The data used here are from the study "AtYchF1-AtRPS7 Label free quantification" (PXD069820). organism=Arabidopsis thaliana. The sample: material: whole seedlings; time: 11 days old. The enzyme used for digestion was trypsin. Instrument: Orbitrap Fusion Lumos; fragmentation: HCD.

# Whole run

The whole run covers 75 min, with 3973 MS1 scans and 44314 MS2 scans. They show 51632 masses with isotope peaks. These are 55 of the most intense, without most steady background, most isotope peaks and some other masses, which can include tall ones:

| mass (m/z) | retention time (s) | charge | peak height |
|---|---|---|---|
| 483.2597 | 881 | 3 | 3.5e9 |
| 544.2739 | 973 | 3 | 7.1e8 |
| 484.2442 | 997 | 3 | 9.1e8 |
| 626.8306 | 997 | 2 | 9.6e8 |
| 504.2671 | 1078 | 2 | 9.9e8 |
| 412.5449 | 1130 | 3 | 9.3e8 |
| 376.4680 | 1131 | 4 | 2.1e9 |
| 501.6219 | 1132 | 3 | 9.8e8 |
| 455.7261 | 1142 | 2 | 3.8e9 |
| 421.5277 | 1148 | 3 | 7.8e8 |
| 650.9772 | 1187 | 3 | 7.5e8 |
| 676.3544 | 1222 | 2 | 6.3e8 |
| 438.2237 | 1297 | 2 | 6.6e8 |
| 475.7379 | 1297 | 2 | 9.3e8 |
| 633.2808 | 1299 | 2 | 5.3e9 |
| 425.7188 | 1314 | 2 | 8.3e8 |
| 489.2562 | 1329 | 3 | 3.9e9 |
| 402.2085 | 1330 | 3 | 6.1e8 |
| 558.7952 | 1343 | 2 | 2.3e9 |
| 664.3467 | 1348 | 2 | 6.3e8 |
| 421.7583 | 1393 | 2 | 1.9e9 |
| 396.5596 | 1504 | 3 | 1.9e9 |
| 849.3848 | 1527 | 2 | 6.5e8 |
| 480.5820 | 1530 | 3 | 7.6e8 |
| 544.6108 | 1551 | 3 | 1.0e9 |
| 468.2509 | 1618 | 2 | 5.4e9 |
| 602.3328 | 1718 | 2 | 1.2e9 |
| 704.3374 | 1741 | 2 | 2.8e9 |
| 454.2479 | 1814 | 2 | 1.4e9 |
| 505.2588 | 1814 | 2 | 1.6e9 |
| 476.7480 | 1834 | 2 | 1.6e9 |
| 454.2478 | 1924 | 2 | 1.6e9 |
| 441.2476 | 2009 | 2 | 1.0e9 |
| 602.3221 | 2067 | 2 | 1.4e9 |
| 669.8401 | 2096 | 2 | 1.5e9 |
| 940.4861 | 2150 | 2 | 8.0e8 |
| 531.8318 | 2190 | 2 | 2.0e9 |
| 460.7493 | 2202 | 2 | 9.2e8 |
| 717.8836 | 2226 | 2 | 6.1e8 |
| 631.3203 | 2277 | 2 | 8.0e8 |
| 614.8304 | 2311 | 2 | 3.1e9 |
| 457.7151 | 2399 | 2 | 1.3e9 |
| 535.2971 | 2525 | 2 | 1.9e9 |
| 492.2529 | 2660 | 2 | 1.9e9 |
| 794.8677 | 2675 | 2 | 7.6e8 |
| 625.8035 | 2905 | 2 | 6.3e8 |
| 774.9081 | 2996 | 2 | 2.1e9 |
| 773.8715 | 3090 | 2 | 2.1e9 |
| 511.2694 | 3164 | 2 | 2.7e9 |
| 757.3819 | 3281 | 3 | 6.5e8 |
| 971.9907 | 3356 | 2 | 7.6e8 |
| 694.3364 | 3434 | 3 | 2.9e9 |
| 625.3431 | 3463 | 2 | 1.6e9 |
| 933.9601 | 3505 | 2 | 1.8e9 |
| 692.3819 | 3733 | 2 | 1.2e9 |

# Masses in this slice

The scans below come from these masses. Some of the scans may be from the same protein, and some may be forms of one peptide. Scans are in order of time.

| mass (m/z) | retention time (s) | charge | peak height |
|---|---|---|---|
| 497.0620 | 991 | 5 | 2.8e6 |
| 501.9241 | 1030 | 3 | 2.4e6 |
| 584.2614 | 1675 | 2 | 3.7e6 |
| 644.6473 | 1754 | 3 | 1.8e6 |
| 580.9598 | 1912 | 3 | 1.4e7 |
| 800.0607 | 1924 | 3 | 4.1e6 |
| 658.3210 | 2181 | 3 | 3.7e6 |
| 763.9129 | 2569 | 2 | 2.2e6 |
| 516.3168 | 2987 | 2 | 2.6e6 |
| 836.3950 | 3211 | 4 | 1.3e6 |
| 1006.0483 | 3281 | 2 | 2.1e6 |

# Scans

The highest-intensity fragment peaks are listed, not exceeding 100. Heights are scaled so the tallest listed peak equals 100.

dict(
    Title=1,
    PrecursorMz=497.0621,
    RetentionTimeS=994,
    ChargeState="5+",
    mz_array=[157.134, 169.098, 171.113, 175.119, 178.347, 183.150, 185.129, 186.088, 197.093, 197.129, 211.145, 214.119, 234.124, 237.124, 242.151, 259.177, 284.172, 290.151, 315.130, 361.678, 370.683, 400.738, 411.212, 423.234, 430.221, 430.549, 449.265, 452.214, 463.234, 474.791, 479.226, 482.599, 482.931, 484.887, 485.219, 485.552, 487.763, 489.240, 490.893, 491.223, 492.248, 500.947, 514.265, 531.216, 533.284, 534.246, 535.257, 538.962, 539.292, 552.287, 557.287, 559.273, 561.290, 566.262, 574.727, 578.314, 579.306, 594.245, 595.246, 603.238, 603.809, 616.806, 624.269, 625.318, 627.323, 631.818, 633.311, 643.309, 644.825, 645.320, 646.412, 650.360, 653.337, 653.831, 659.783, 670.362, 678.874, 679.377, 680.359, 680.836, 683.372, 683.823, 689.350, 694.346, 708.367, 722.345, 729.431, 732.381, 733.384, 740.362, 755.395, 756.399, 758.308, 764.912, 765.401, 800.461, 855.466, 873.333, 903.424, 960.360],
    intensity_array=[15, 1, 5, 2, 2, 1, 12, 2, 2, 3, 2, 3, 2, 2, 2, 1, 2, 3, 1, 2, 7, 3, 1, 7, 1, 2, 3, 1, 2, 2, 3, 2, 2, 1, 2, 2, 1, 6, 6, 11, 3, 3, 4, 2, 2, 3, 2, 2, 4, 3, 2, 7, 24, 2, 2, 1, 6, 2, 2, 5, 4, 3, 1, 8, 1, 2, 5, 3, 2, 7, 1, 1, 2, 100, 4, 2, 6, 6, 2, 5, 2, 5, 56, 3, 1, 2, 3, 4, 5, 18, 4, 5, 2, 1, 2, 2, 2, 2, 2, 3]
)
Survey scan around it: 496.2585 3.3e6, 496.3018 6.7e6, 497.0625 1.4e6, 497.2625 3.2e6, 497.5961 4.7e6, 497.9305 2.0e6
Hits:
1. VNFADKPKPNKEPLYPETEHK (probable)
Protein: hypothetical protein (At1g60000, A0A178WD38)
Explained peaks:
284.17  y2
514.27  y4
643.31  y5
740.36  y6
370.68  y6^2
903.42  y7
452.21  y7^2
557.29  y9^2
214.12  b2
722.35  y6-H2O
361.68  y6-H2O^2
197.09  b2-NH3

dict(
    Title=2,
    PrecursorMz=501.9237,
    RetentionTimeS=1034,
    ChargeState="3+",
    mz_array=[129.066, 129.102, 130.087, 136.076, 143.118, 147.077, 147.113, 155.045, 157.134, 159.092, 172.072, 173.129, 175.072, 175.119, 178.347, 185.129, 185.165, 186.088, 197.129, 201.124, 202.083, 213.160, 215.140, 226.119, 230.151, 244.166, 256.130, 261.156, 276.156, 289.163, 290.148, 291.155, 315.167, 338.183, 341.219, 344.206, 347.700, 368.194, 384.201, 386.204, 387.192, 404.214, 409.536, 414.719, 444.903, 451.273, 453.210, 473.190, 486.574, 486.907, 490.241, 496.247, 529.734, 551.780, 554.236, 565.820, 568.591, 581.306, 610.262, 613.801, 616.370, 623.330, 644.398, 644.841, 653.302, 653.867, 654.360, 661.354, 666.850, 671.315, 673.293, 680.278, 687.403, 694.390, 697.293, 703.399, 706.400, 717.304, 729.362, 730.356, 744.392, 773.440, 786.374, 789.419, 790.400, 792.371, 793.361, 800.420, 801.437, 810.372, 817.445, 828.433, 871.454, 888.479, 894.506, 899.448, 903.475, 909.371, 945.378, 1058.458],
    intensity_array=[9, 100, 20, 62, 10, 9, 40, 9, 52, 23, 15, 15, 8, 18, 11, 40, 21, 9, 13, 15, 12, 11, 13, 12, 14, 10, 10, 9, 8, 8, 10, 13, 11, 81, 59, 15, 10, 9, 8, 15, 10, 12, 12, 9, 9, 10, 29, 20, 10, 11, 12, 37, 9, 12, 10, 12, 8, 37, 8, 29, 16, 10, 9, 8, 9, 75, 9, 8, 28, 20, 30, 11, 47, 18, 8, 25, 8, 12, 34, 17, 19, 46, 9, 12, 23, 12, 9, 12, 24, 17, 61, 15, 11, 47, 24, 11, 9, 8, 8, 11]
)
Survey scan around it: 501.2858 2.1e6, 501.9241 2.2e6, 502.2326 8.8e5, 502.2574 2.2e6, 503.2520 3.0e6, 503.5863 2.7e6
Hits:
1. GNSDHVSIIKDYR (secure)
Protein: 14-3-3-like protein GF14 upsilon (GRF5, P42645)
Explained peaks:
175.12  y1
338.18  y2
453.21  y3
581.31  y4
291.16  y4^2
694.39  y5
347.70  y5^2
894.51  y7
565.82  y9^2
623.33  y10^2
666.85  y11^2
444.90  y11^3
172.07  b2
610.26  b6
697.29  b7
810.37  b8
155.05  b2-NH3
792.37  b8-H2O
496.25  p-NH3^3
136.08  Y immonium
Apparently also in the isolation window: LANSIVQEK [z=2] - y1 147.11, b2 185.13, y2 276.16, b4 386.20, y3 404.21, y5 616.37, y6 703.40, y7 817.45, y8 888.48

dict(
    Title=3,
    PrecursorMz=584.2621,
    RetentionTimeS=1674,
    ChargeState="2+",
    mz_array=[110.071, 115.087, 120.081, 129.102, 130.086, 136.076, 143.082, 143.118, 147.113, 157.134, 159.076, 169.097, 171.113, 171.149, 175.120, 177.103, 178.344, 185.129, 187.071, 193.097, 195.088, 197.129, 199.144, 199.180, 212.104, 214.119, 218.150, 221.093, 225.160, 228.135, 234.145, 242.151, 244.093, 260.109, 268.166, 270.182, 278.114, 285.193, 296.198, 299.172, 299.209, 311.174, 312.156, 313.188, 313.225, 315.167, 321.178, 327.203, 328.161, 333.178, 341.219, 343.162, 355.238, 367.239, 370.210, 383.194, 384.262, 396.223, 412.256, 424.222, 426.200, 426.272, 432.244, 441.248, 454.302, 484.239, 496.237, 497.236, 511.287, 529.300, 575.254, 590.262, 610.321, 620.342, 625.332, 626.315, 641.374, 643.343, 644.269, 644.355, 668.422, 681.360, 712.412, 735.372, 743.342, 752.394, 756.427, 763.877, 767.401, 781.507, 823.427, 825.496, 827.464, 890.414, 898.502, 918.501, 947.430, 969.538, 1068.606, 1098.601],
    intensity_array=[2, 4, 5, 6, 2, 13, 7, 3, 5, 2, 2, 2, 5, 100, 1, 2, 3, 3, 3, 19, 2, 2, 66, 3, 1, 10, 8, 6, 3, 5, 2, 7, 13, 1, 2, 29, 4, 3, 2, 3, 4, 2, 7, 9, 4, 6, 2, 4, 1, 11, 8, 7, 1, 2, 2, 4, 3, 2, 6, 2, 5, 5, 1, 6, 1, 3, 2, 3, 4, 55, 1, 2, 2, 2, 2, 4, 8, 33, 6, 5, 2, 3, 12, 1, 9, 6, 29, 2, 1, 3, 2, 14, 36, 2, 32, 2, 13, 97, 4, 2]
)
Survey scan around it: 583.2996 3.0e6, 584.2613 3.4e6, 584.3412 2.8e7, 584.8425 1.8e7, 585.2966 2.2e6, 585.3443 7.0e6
Hits:
1. GYGFVC(+57.02)YSSK (probable)
Protein: hypothetical protein (At1g60000, A0A178WD38)
Explained peaks:
147.11  y1
234.15  y2
321.18  y3
484.24  y4
644.27  y5
743.34  y6
890.41  y7
947.43  y8
221.09  b2
278.11  b3
129.10  y1-H2O
130.09  y1-NH3
193.10  a2
575.25  p-H2O^2
120.08  F immonium
136.08  Y immonium
Apparently also in the isolation window: VVAAALNPVDAK [z=2] - b2 199.14, y2 218.15, b3 270.18, y3 333.18, b4 341.22, b5 412.26, y4 432.24, y5 529.30, y6 643.34, y7 756.43, y8 827.46, y9 898.50, y10 969.54, y11 1068.61

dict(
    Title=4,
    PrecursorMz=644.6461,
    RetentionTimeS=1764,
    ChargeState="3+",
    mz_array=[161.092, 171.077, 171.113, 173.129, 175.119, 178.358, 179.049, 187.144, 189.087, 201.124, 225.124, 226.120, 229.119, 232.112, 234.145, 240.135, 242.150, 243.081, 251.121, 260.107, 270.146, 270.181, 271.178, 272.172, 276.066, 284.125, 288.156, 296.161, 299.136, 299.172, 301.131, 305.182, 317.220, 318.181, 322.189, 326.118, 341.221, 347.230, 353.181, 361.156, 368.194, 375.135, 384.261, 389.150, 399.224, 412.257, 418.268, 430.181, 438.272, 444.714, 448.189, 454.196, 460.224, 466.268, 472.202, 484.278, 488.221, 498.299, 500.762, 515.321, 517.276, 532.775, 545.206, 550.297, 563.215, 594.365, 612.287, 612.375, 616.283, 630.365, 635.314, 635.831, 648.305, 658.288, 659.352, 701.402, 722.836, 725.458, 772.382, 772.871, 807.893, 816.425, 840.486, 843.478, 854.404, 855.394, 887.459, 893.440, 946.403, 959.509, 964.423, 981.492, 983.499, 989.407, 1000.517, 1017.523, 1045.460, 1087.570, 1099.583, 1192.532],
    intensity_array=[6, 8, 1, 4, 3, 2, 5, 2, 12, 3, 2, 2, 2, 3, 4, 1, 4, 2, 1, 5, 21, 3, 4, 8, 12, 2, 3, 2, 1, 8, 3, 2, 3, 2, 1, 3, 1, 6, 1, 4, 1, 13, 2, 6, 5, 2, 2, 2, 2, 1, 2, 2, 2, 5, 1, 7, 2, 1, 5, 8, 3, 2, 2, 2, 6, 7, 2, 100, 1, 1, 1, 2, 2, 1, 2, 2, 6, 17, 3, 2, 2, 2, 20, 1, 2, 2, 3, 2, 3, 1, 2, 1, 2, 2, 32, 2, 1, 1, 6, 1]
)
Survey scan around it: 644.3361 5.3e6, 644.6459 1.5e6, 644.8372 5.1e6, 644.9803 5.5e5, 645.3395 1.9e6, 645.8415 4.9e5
Hits:
1. SGEKPTADC(+57.02)VADAIVENR (favoured)
Protein: AtTam37 zinc finger domain-containing protein (Q9FN40), if the peptide is right
Explained peaks:
175.12  y1
517.28  y4
630.37  y5
701.40  y6
816.43  y7
887.46  y8
946.40  b9
1045.46  b10
Apparently also in the isolation window: STVC(+57.02)DIPPTGLK [z=2] - b2 189.09, b3 288.16, y3 317.22, y4 418.27, b4 448.19, y5 515.32, b5 563.22, y6 612.38, y7 725.46, y8 840.49, y9 1000.52, y10 1099.58

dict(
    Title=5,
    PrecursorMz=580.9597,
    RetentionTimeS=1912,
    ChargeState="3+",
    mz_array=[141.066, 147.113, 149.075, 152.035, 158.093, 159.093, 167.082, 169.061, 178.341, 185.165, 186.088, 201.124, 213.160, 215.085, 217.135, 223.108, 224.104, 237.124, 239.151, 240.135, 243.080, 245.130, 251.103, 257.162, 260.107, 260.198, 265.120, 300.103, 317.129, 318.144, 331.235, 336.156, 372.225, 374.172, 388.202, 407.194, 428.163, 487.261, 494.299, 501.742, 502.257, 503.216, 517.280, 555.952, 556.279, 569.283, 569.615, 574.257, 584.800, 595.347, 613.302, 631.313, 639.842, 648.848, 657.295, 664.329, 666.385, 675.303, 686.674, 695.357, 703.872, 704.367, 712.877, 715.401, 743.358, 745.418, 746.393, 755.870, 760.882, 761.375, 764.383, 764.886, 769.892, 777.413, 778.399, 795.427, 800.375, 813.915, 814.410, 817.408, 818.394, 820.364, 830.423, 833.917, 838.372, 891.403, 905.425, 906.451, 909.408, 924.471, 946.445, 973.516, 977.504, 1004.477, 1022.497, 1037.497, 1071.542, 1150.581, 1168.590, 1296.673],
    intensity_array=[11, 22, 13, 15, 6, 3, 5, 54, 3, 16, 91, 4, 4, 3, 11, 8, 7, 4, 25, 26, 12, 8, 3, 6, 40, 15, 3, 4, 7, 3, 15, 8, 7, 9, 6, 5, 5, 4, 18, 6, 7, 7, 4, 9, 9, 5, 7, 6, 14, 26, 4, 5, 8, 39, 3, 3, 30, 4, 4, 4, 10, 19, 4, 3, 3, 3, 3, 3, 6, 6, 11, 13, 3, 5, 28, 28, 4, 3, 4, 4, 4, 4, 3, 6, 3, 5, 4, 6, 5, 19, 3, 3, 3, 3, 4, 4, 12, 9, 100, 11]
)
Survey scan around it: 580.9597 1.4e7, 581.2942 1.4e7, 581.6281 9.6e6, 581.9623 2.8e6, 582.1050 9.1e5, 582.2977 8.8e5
Hits:
1. GQMQKPFEEATYALK (secure)
Protein: Peptidyl-prolyl cis-trans isomerase Pin1 (PIN1, Q9SL42)
Explained peaks:
147.11  y1
260.20  y2
331.24  y3
494.30  y4
595.35  y5
666.39  y6
795.43  y7
924.47  y8
1071.54  y9
1168.59  y10
584.80  y10^2
648.85  y11^2
712.88  y12^2
778.40  y13^2
186.09  b2
317.13  b3
817.41  b7
946.45  b8
777.41  y7-H2O
906.45  y8-H2O
1150.58  y10-H2O
639.84  y11-H2O^2
703.87  y12-H2O^2
704.37  y12-NH3^2
769.89  y13-NH3^2
833.92  y14-NH3^2
169.06  b2-NH3
300.10  b3-NH3
428.16  b4-NH3
800.38  b7-NH3
158.09  a2
217.14  PF-CO internal
237.12  TY-CO internal
245.13  PF internal
257.16  QK internal
260.11  QM internal
265.12  TY internal
318.14  ATY-H2O internal
336.16  ATY internal
374.17  PFE internal
388.20  MQK internal
407.19  ATYA internal
503.22  PFEE internal
574.26  PFEEA internal
675.30  PFEEAT internal

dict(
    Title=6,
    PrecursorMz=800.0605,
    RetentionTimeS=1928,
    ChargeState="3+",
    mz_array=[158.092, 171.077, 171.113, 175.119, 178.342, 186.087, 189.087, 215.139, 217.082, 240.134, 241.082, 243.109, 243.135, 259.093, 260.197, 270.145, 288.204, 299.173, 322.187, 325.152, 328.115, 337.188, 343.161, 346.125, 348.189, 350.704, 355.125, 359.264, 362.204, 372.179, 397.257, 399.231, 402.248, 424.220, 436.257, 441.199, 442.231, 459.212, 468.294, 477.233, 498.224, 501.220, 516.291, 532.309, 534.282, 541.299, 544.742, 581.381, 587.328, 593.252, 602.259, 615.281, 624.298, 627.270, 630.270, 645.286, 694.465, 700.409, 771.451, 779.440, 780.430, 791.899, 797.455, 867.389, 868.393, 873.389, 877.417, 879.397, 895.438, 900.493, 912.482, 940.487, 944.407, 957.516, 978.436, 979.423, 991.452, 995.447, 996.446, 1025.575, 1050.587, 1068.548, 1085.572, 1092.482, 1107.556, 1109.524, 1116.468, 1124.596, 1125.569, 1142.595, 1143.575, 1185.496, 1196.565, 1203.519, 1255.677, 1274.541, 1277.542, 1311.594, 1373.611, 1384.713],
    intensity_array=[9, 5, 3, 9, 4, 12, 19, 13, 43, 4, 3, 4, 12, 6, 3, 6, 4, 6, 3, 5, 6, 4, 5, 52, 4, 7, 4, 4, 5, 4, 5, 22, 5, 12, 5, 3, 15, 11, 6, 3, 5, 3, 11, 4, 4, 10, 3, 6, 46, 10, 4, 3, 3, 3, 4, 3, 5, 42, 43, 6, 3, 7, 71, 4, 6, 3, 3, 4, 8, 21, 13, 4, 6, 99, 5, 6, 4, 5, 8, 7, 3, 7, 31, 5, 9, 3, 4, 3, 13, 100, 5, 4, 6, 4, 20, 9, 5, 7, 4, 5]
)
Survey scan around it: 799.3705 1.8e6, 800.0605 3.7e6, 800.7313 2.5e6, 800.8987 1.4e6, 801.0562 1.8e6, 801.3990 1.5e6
Hits:
1. LEEEEKDDGASAVLDPPAAVNTK (secure)
Protein: hypothetical protein (At1g60000, A0A178WD38)
Explained peaks:
362.20  y3
532.31  y5
700.41  y7
350.70  y7^2
797.46  y8
399.23  y8^2
912.48  y9
1025.58  y10
243.14  b2
372.18  b3
501.22  b4
630.27  b5
873.39  b7
1116.47  b10
1203.52  b11
602.26  b11^2
1274.54  b12
1373.61  b13
779.44  y8-H2O
780.43  y8-NH3
940.49  y19-H2O^2
1185.50  b11-H2O
593.25  b11-H2O^2
215.14  a2
240.13  PAA internal
337.19  PPAA internal
436.26  PPAAV internal

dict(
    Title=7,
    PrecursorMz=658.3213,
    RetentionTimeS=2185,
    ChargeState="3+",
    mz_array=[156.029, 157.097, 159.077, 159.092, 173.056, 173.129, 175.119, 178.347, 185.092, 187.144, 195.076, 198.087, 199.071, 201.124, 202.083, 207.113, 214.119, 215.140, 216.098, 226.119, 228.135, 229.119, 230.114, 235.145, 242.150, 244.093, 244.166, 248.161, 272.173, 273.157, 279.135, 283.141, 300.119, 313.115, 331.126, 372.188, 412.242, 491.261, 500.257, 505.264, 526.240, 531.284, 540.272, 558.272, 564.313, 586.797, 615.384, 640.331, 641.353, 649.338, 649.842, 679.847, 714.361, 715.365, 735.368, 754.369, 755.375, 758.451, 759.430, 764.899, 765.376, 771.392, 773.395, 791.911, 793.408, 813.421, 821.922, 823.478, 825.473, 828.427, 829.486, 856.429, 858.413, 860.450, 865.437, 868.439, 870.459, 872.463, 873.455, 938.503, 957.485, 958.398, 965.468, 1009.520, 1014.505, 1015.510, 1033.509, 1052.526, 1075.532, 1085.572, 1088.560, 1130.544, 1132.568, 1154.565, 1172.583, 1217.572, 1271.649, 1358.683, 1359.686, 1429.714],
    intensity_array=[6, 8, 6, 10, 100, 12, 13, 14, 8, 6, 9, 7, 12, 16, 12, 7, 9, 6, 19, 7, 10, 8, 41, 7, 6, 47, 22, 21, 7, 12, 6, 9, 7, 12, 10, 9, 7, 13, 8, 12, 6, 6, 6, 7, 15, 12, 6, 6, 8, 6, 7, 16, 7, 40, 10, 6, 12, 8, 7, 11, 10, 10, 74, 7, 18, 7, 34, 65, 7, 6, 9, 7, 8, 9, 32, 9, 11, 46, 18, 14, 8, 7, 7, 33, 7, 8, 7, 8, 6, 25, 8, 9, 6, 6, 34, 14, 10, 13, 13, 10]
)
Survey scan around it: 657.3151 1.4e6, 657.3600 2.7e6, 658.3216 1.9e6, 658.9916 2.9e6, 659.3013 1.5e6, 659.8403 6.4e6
Hits:
1. DGASGGVASVYHVGPQGWTK (secure)
Protein: Proteasome subunit beta type-5-B (PBE2, Q9LIP2)
Explained peaks:
248.16  y2
491.26  y4
773.40  y7
872.46  y8
1009.52  y9
505.26  y9^2
1172.58  y10
586.80  y10^2
1271.65  y11
1358.68  y12
679.85  y12^2
1429.71  y13
715.37  y13^2
764.90  y14^2
793.41  y15^2
821.92  y16^2
865.44  y17^2
173.06  b2
244.09  b3
331.13  b4
1154.57  y10-H2O
856.43  y17-H2O^2
313.12  b4-H2O
216.10  a3
157.10  GV internal
159.08  AS internal
202.08  SGG internal
214.12  GGV internal
226.12  PQ internal
228.14  GVA internal
283.14  GPQ internal
159.09  W immonium
1359.69  y12 13C

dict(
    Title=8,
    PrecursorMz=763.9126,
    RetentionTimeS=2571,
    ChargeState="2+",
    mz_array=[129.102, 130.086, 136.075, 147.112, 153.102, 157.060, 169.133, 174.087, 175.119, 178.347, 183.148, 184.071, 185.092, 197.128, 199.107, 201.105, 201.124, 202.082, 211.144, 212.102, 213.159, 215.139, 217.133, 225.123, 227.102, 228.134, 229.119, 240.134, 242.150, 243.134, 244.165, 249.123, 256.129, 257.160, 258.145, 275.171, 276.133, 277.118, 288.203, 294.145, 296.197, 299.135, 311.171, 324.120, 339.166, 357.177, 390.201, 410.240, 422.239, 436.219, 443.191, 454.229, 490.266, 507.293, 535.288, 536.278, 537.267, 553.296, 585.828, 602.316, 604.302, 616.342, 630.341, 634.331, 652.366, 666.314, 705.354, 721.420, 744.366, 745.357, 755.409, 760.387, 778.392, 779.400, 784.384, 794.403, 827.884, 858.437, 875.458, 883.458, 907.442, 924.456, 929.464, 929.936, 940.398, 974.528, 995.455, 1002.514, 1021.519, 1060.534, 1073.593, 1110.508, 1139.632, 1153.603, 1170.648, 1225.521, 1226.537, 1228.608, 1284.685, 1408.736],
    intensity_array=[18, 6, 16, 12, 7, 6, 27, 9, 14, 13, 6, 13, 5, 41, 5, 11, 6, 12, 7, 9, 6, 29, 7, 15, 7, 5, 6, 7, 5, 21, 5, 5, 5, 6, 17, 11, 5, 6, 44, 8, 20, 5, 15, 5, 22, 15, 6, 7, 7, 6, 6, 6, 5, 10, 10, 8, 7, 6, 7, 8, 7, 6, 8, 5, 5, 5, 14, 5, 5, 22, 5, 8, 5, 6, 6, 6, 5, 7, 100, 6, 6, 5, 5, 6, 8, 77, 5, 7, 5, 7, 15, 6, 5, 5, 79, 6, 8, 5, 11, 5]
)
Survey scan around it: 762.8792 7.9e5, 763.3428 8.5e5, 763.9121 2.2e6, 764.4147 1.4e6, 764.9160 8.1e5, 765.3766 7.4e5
Hits:
1. ELNPVVLGTSNDLR (secure)
Protein: Protease Do-like 5, chloroplastic (DEGP5, Q9SEL7)
Explained peaks:
175.12  y1
288.20  y2
604.30  y5
705.35  y6
875.46  y8
974.53  y9
1073.59  y10
1170.65  y11
585.83  y11^2
1284.69  y12
243.13  b2
357.18  b3
454.23  b4
553.30  b5
652.37  b6
744.37  y7-H2O
858.44  y8-NH3
634.33  y12-NH3^2
225.12  b2-H2O
339.17  b3-H2O
436.22  b4-H2O
535.29  b5-H2O
215.14  a2
169.13  PV-CO internal
174.09  SN-CO internal
184.07  SN-H2O internal
197.13  PV internal
201.12  DL-CO internal
202.08  SN internal
212.10  NP internal
213.16  VL internal
228.13  LN internal
229.12  DL internal
296.20  PVV internal
311.17  NPV internal
410.24  NPVV internal

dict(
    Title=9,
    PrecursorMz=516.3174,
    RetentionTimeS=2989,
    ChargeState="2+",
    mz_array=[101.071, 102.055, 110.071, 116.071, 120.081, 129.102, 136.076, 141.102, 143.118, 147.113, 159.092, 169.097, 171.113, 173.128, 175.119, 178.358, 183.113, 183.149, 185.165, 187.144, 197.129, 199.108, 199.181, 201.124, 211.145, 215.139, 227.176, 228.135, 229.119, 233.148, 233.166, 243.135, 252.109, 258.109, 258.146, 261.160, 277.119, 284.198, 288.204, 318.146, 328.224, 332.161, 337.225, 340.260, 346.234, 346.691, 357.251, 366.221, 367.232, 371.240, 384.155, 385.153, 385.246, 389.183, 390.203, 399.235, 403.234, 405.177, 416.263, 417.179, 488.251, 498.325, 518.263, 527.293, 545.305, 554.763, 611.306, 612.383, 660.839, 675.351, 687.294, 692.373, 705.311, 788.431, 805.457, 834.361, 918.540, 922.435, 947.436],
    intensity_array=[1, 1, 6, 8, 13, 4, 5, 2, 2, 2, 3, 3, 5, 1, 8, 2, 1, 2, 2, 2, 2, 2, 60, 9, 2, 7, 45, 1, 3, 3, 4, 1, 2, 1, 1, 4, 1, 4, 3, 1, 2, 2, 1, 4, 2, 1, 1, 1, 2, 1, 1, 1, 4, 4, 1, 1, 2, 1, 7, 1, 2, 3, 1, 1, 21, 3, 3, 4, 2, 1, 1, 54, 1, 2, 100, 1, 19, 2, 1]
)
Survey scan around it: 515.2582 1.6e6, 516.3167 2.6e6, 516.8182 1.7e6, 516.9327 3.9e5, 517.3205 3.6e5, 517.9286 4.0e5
Hits:
1. ILLFEQIR (secure)
Protein: Mitochondrial import receptor subunit TOM20-3 (TOM20-3, P82874)
Explained peaks:
175.12  y1
288.20  y2
416.26  y3
545.31  y4
692.37  y5
346.69  y5^2
805.46  y6
403.23  y6^2
918.54  y7
227.18  b2
340.26  b3
399.24  y3-NH3
527.29  y4-H2O
675.35  y5-NH3
788.43  y6-NH3
199.18  a2
233.17  LF-CO internal
258.11  EQ internal
261.16  LF internal
277.12  FE internal
390.20  LFE internal
405.18  FEQ internal
518.26  LFEQ internal
101.07  Q immonium
102.06  E immonium
120.08  F immonium

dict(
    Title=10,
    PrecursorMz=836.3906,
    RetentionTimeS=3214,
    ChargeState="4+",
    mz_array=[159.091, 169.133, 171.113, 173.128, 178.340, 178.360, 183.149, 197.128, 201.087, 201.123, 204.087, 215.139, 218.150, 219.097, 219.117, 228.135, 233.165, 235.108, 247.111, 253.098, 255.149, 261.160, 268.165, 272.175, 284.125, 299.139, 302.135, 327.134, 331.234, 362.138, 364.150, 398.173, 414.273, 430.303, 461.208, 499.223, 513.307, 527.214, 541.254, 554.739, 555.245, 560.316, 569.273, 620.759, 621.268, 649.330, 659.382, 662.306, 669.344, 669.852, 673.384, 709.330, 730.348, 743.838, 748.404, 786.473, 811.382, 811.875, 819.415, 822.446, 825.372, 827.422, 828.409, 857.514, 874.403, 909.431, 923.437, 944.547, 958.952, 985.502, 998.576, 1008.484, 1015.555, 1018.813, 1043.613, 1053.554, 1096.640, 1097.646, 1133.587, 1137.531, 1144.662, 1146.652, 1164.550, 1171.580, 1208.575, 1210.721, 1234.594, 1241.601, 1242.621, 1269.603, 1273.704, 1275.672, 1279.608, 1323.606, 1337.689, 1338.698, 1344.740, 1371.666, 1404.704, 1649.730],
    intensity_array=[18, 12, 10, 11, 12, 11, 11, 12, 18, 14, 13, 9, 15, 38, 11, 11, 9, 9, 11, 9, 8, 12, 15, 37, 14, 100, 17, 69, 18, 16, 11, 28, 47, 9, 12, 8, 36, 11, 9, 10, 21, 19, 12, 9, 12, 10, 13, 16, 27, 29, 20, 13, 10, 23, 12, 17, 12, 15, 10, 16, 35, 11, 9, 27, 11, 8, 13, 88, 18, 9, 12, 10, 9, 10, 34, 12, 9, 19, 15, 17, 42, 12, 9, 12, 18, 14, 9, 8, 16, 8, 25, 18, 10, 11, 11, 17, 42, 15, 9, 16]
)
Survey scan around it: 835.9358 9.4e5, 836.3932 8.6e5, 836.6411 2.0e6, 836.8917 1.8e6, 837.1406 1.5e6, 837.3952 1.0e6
Hits:
1. LSGDDVGELHYHYYPVAPITAEHVMEEAAE (uncertain)
Protein: Proteasome subunit beta type-5-B (PBE2, Q9LIP2), if the peptide is right
Explained peaks:
219.10  y2
201.12  b2
1323.61  b12
662.31  b12^2
743.84  b13^2
1649.73  b14
825.37  b14^2
923.44  b16^2
958.95  b17^2
201.09  y2-H2O
173.13  a2

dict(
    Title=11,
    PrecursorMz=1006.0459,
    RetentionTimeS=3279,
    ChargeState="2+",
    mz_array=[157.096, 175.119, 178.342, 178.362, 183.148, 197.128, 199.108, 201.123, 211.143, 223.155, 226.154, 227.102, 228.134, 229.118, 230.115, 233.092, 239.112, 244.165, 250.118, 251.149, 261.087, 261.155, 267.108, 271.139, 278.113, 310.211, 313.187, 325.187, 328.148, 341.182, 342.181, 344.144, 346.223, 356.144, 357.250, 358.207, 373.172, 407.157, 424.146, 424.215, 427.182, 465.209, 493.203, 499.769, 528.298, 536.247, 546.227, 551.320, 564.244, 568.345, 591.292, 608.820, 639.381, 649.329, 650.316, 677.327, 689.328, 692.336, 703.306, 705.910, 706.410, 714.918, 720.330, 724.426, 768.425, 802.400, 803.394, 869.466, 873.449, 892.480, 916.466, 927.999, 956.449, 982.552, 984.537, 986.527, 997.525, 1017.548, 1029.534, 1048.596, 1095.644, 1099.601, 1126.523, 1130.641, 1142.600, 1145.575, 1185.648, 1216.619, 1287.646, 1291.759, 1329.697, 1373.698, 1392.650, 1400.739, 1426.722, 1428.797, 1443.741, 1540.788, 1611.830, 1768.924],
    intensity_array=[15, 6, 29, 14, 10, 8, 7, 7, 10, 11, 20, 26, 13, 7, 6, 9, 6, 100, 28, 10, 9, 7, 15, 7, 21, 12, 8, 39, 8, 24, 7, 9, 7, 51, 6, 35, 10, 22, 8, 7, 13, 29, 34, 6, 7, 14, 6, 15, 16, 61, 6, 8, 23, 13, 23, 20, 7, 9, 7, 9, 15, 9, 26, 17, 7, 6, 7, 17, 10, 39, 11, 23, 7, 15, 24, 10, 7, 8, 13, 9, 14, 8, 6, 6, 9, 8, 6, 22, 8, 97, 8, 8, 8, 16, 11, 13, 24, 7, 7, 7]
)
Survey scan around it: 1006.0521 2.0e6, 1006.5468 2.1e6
Hits: no confident match

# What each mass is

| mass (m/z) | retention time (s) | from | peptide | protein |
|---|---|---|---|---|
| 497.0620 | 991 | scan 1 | VNFADKPKPNKEPLYPETEHK | hypothetical protein (A0A178WD38) |
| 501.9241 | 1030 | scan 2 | GNSDHVSIIKDYR | GRF5 |
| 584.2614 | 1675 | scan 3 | GYGFVC(+57.02)YSSK | hypothetical protein (A0A178WD38) |
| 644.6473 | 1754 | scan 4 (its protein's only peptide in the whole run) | SGEKPTADC(+57.02)VADAIVENR (uncertain) | AtTam37 zinc finger domain-containing protein (Q9FN40), if the peptide is right (rests on one peptide) |
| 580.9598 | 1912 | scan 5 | GQMQKPFEEATYALK | PIN1 |
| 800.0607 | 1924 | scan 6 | LEEEEKDDGASAVLDPPAAVNTK | hypothetical protein (A0A178WD38) |
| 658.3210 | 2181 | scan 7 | DGASGGVASVYHVGPQGWTK | PBE2 |
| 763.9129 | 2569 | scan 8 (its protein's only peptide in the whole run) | ELNPVVLGTSNDLR | DEGP5 (rests on one peptide) |
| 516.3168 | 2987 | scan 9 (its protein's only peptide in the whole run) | ILLFEQIR | TOM20-3 (rests on one peptide) |
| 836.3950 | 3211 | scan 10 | LSGDDVGELHYHYYPVAPITAEHVMEEAAE (uncertain) | PBE2, if the peptide is right |
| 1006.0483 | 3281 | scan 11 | unlabelled | - |

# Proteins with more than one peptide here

- Scans 1, 3 and 6: 3 peptides of hypothetical protein (At1g60000, A0A178WD38). These scans cover residues 64-86, 158-178 and 219-228 of its 258 residues.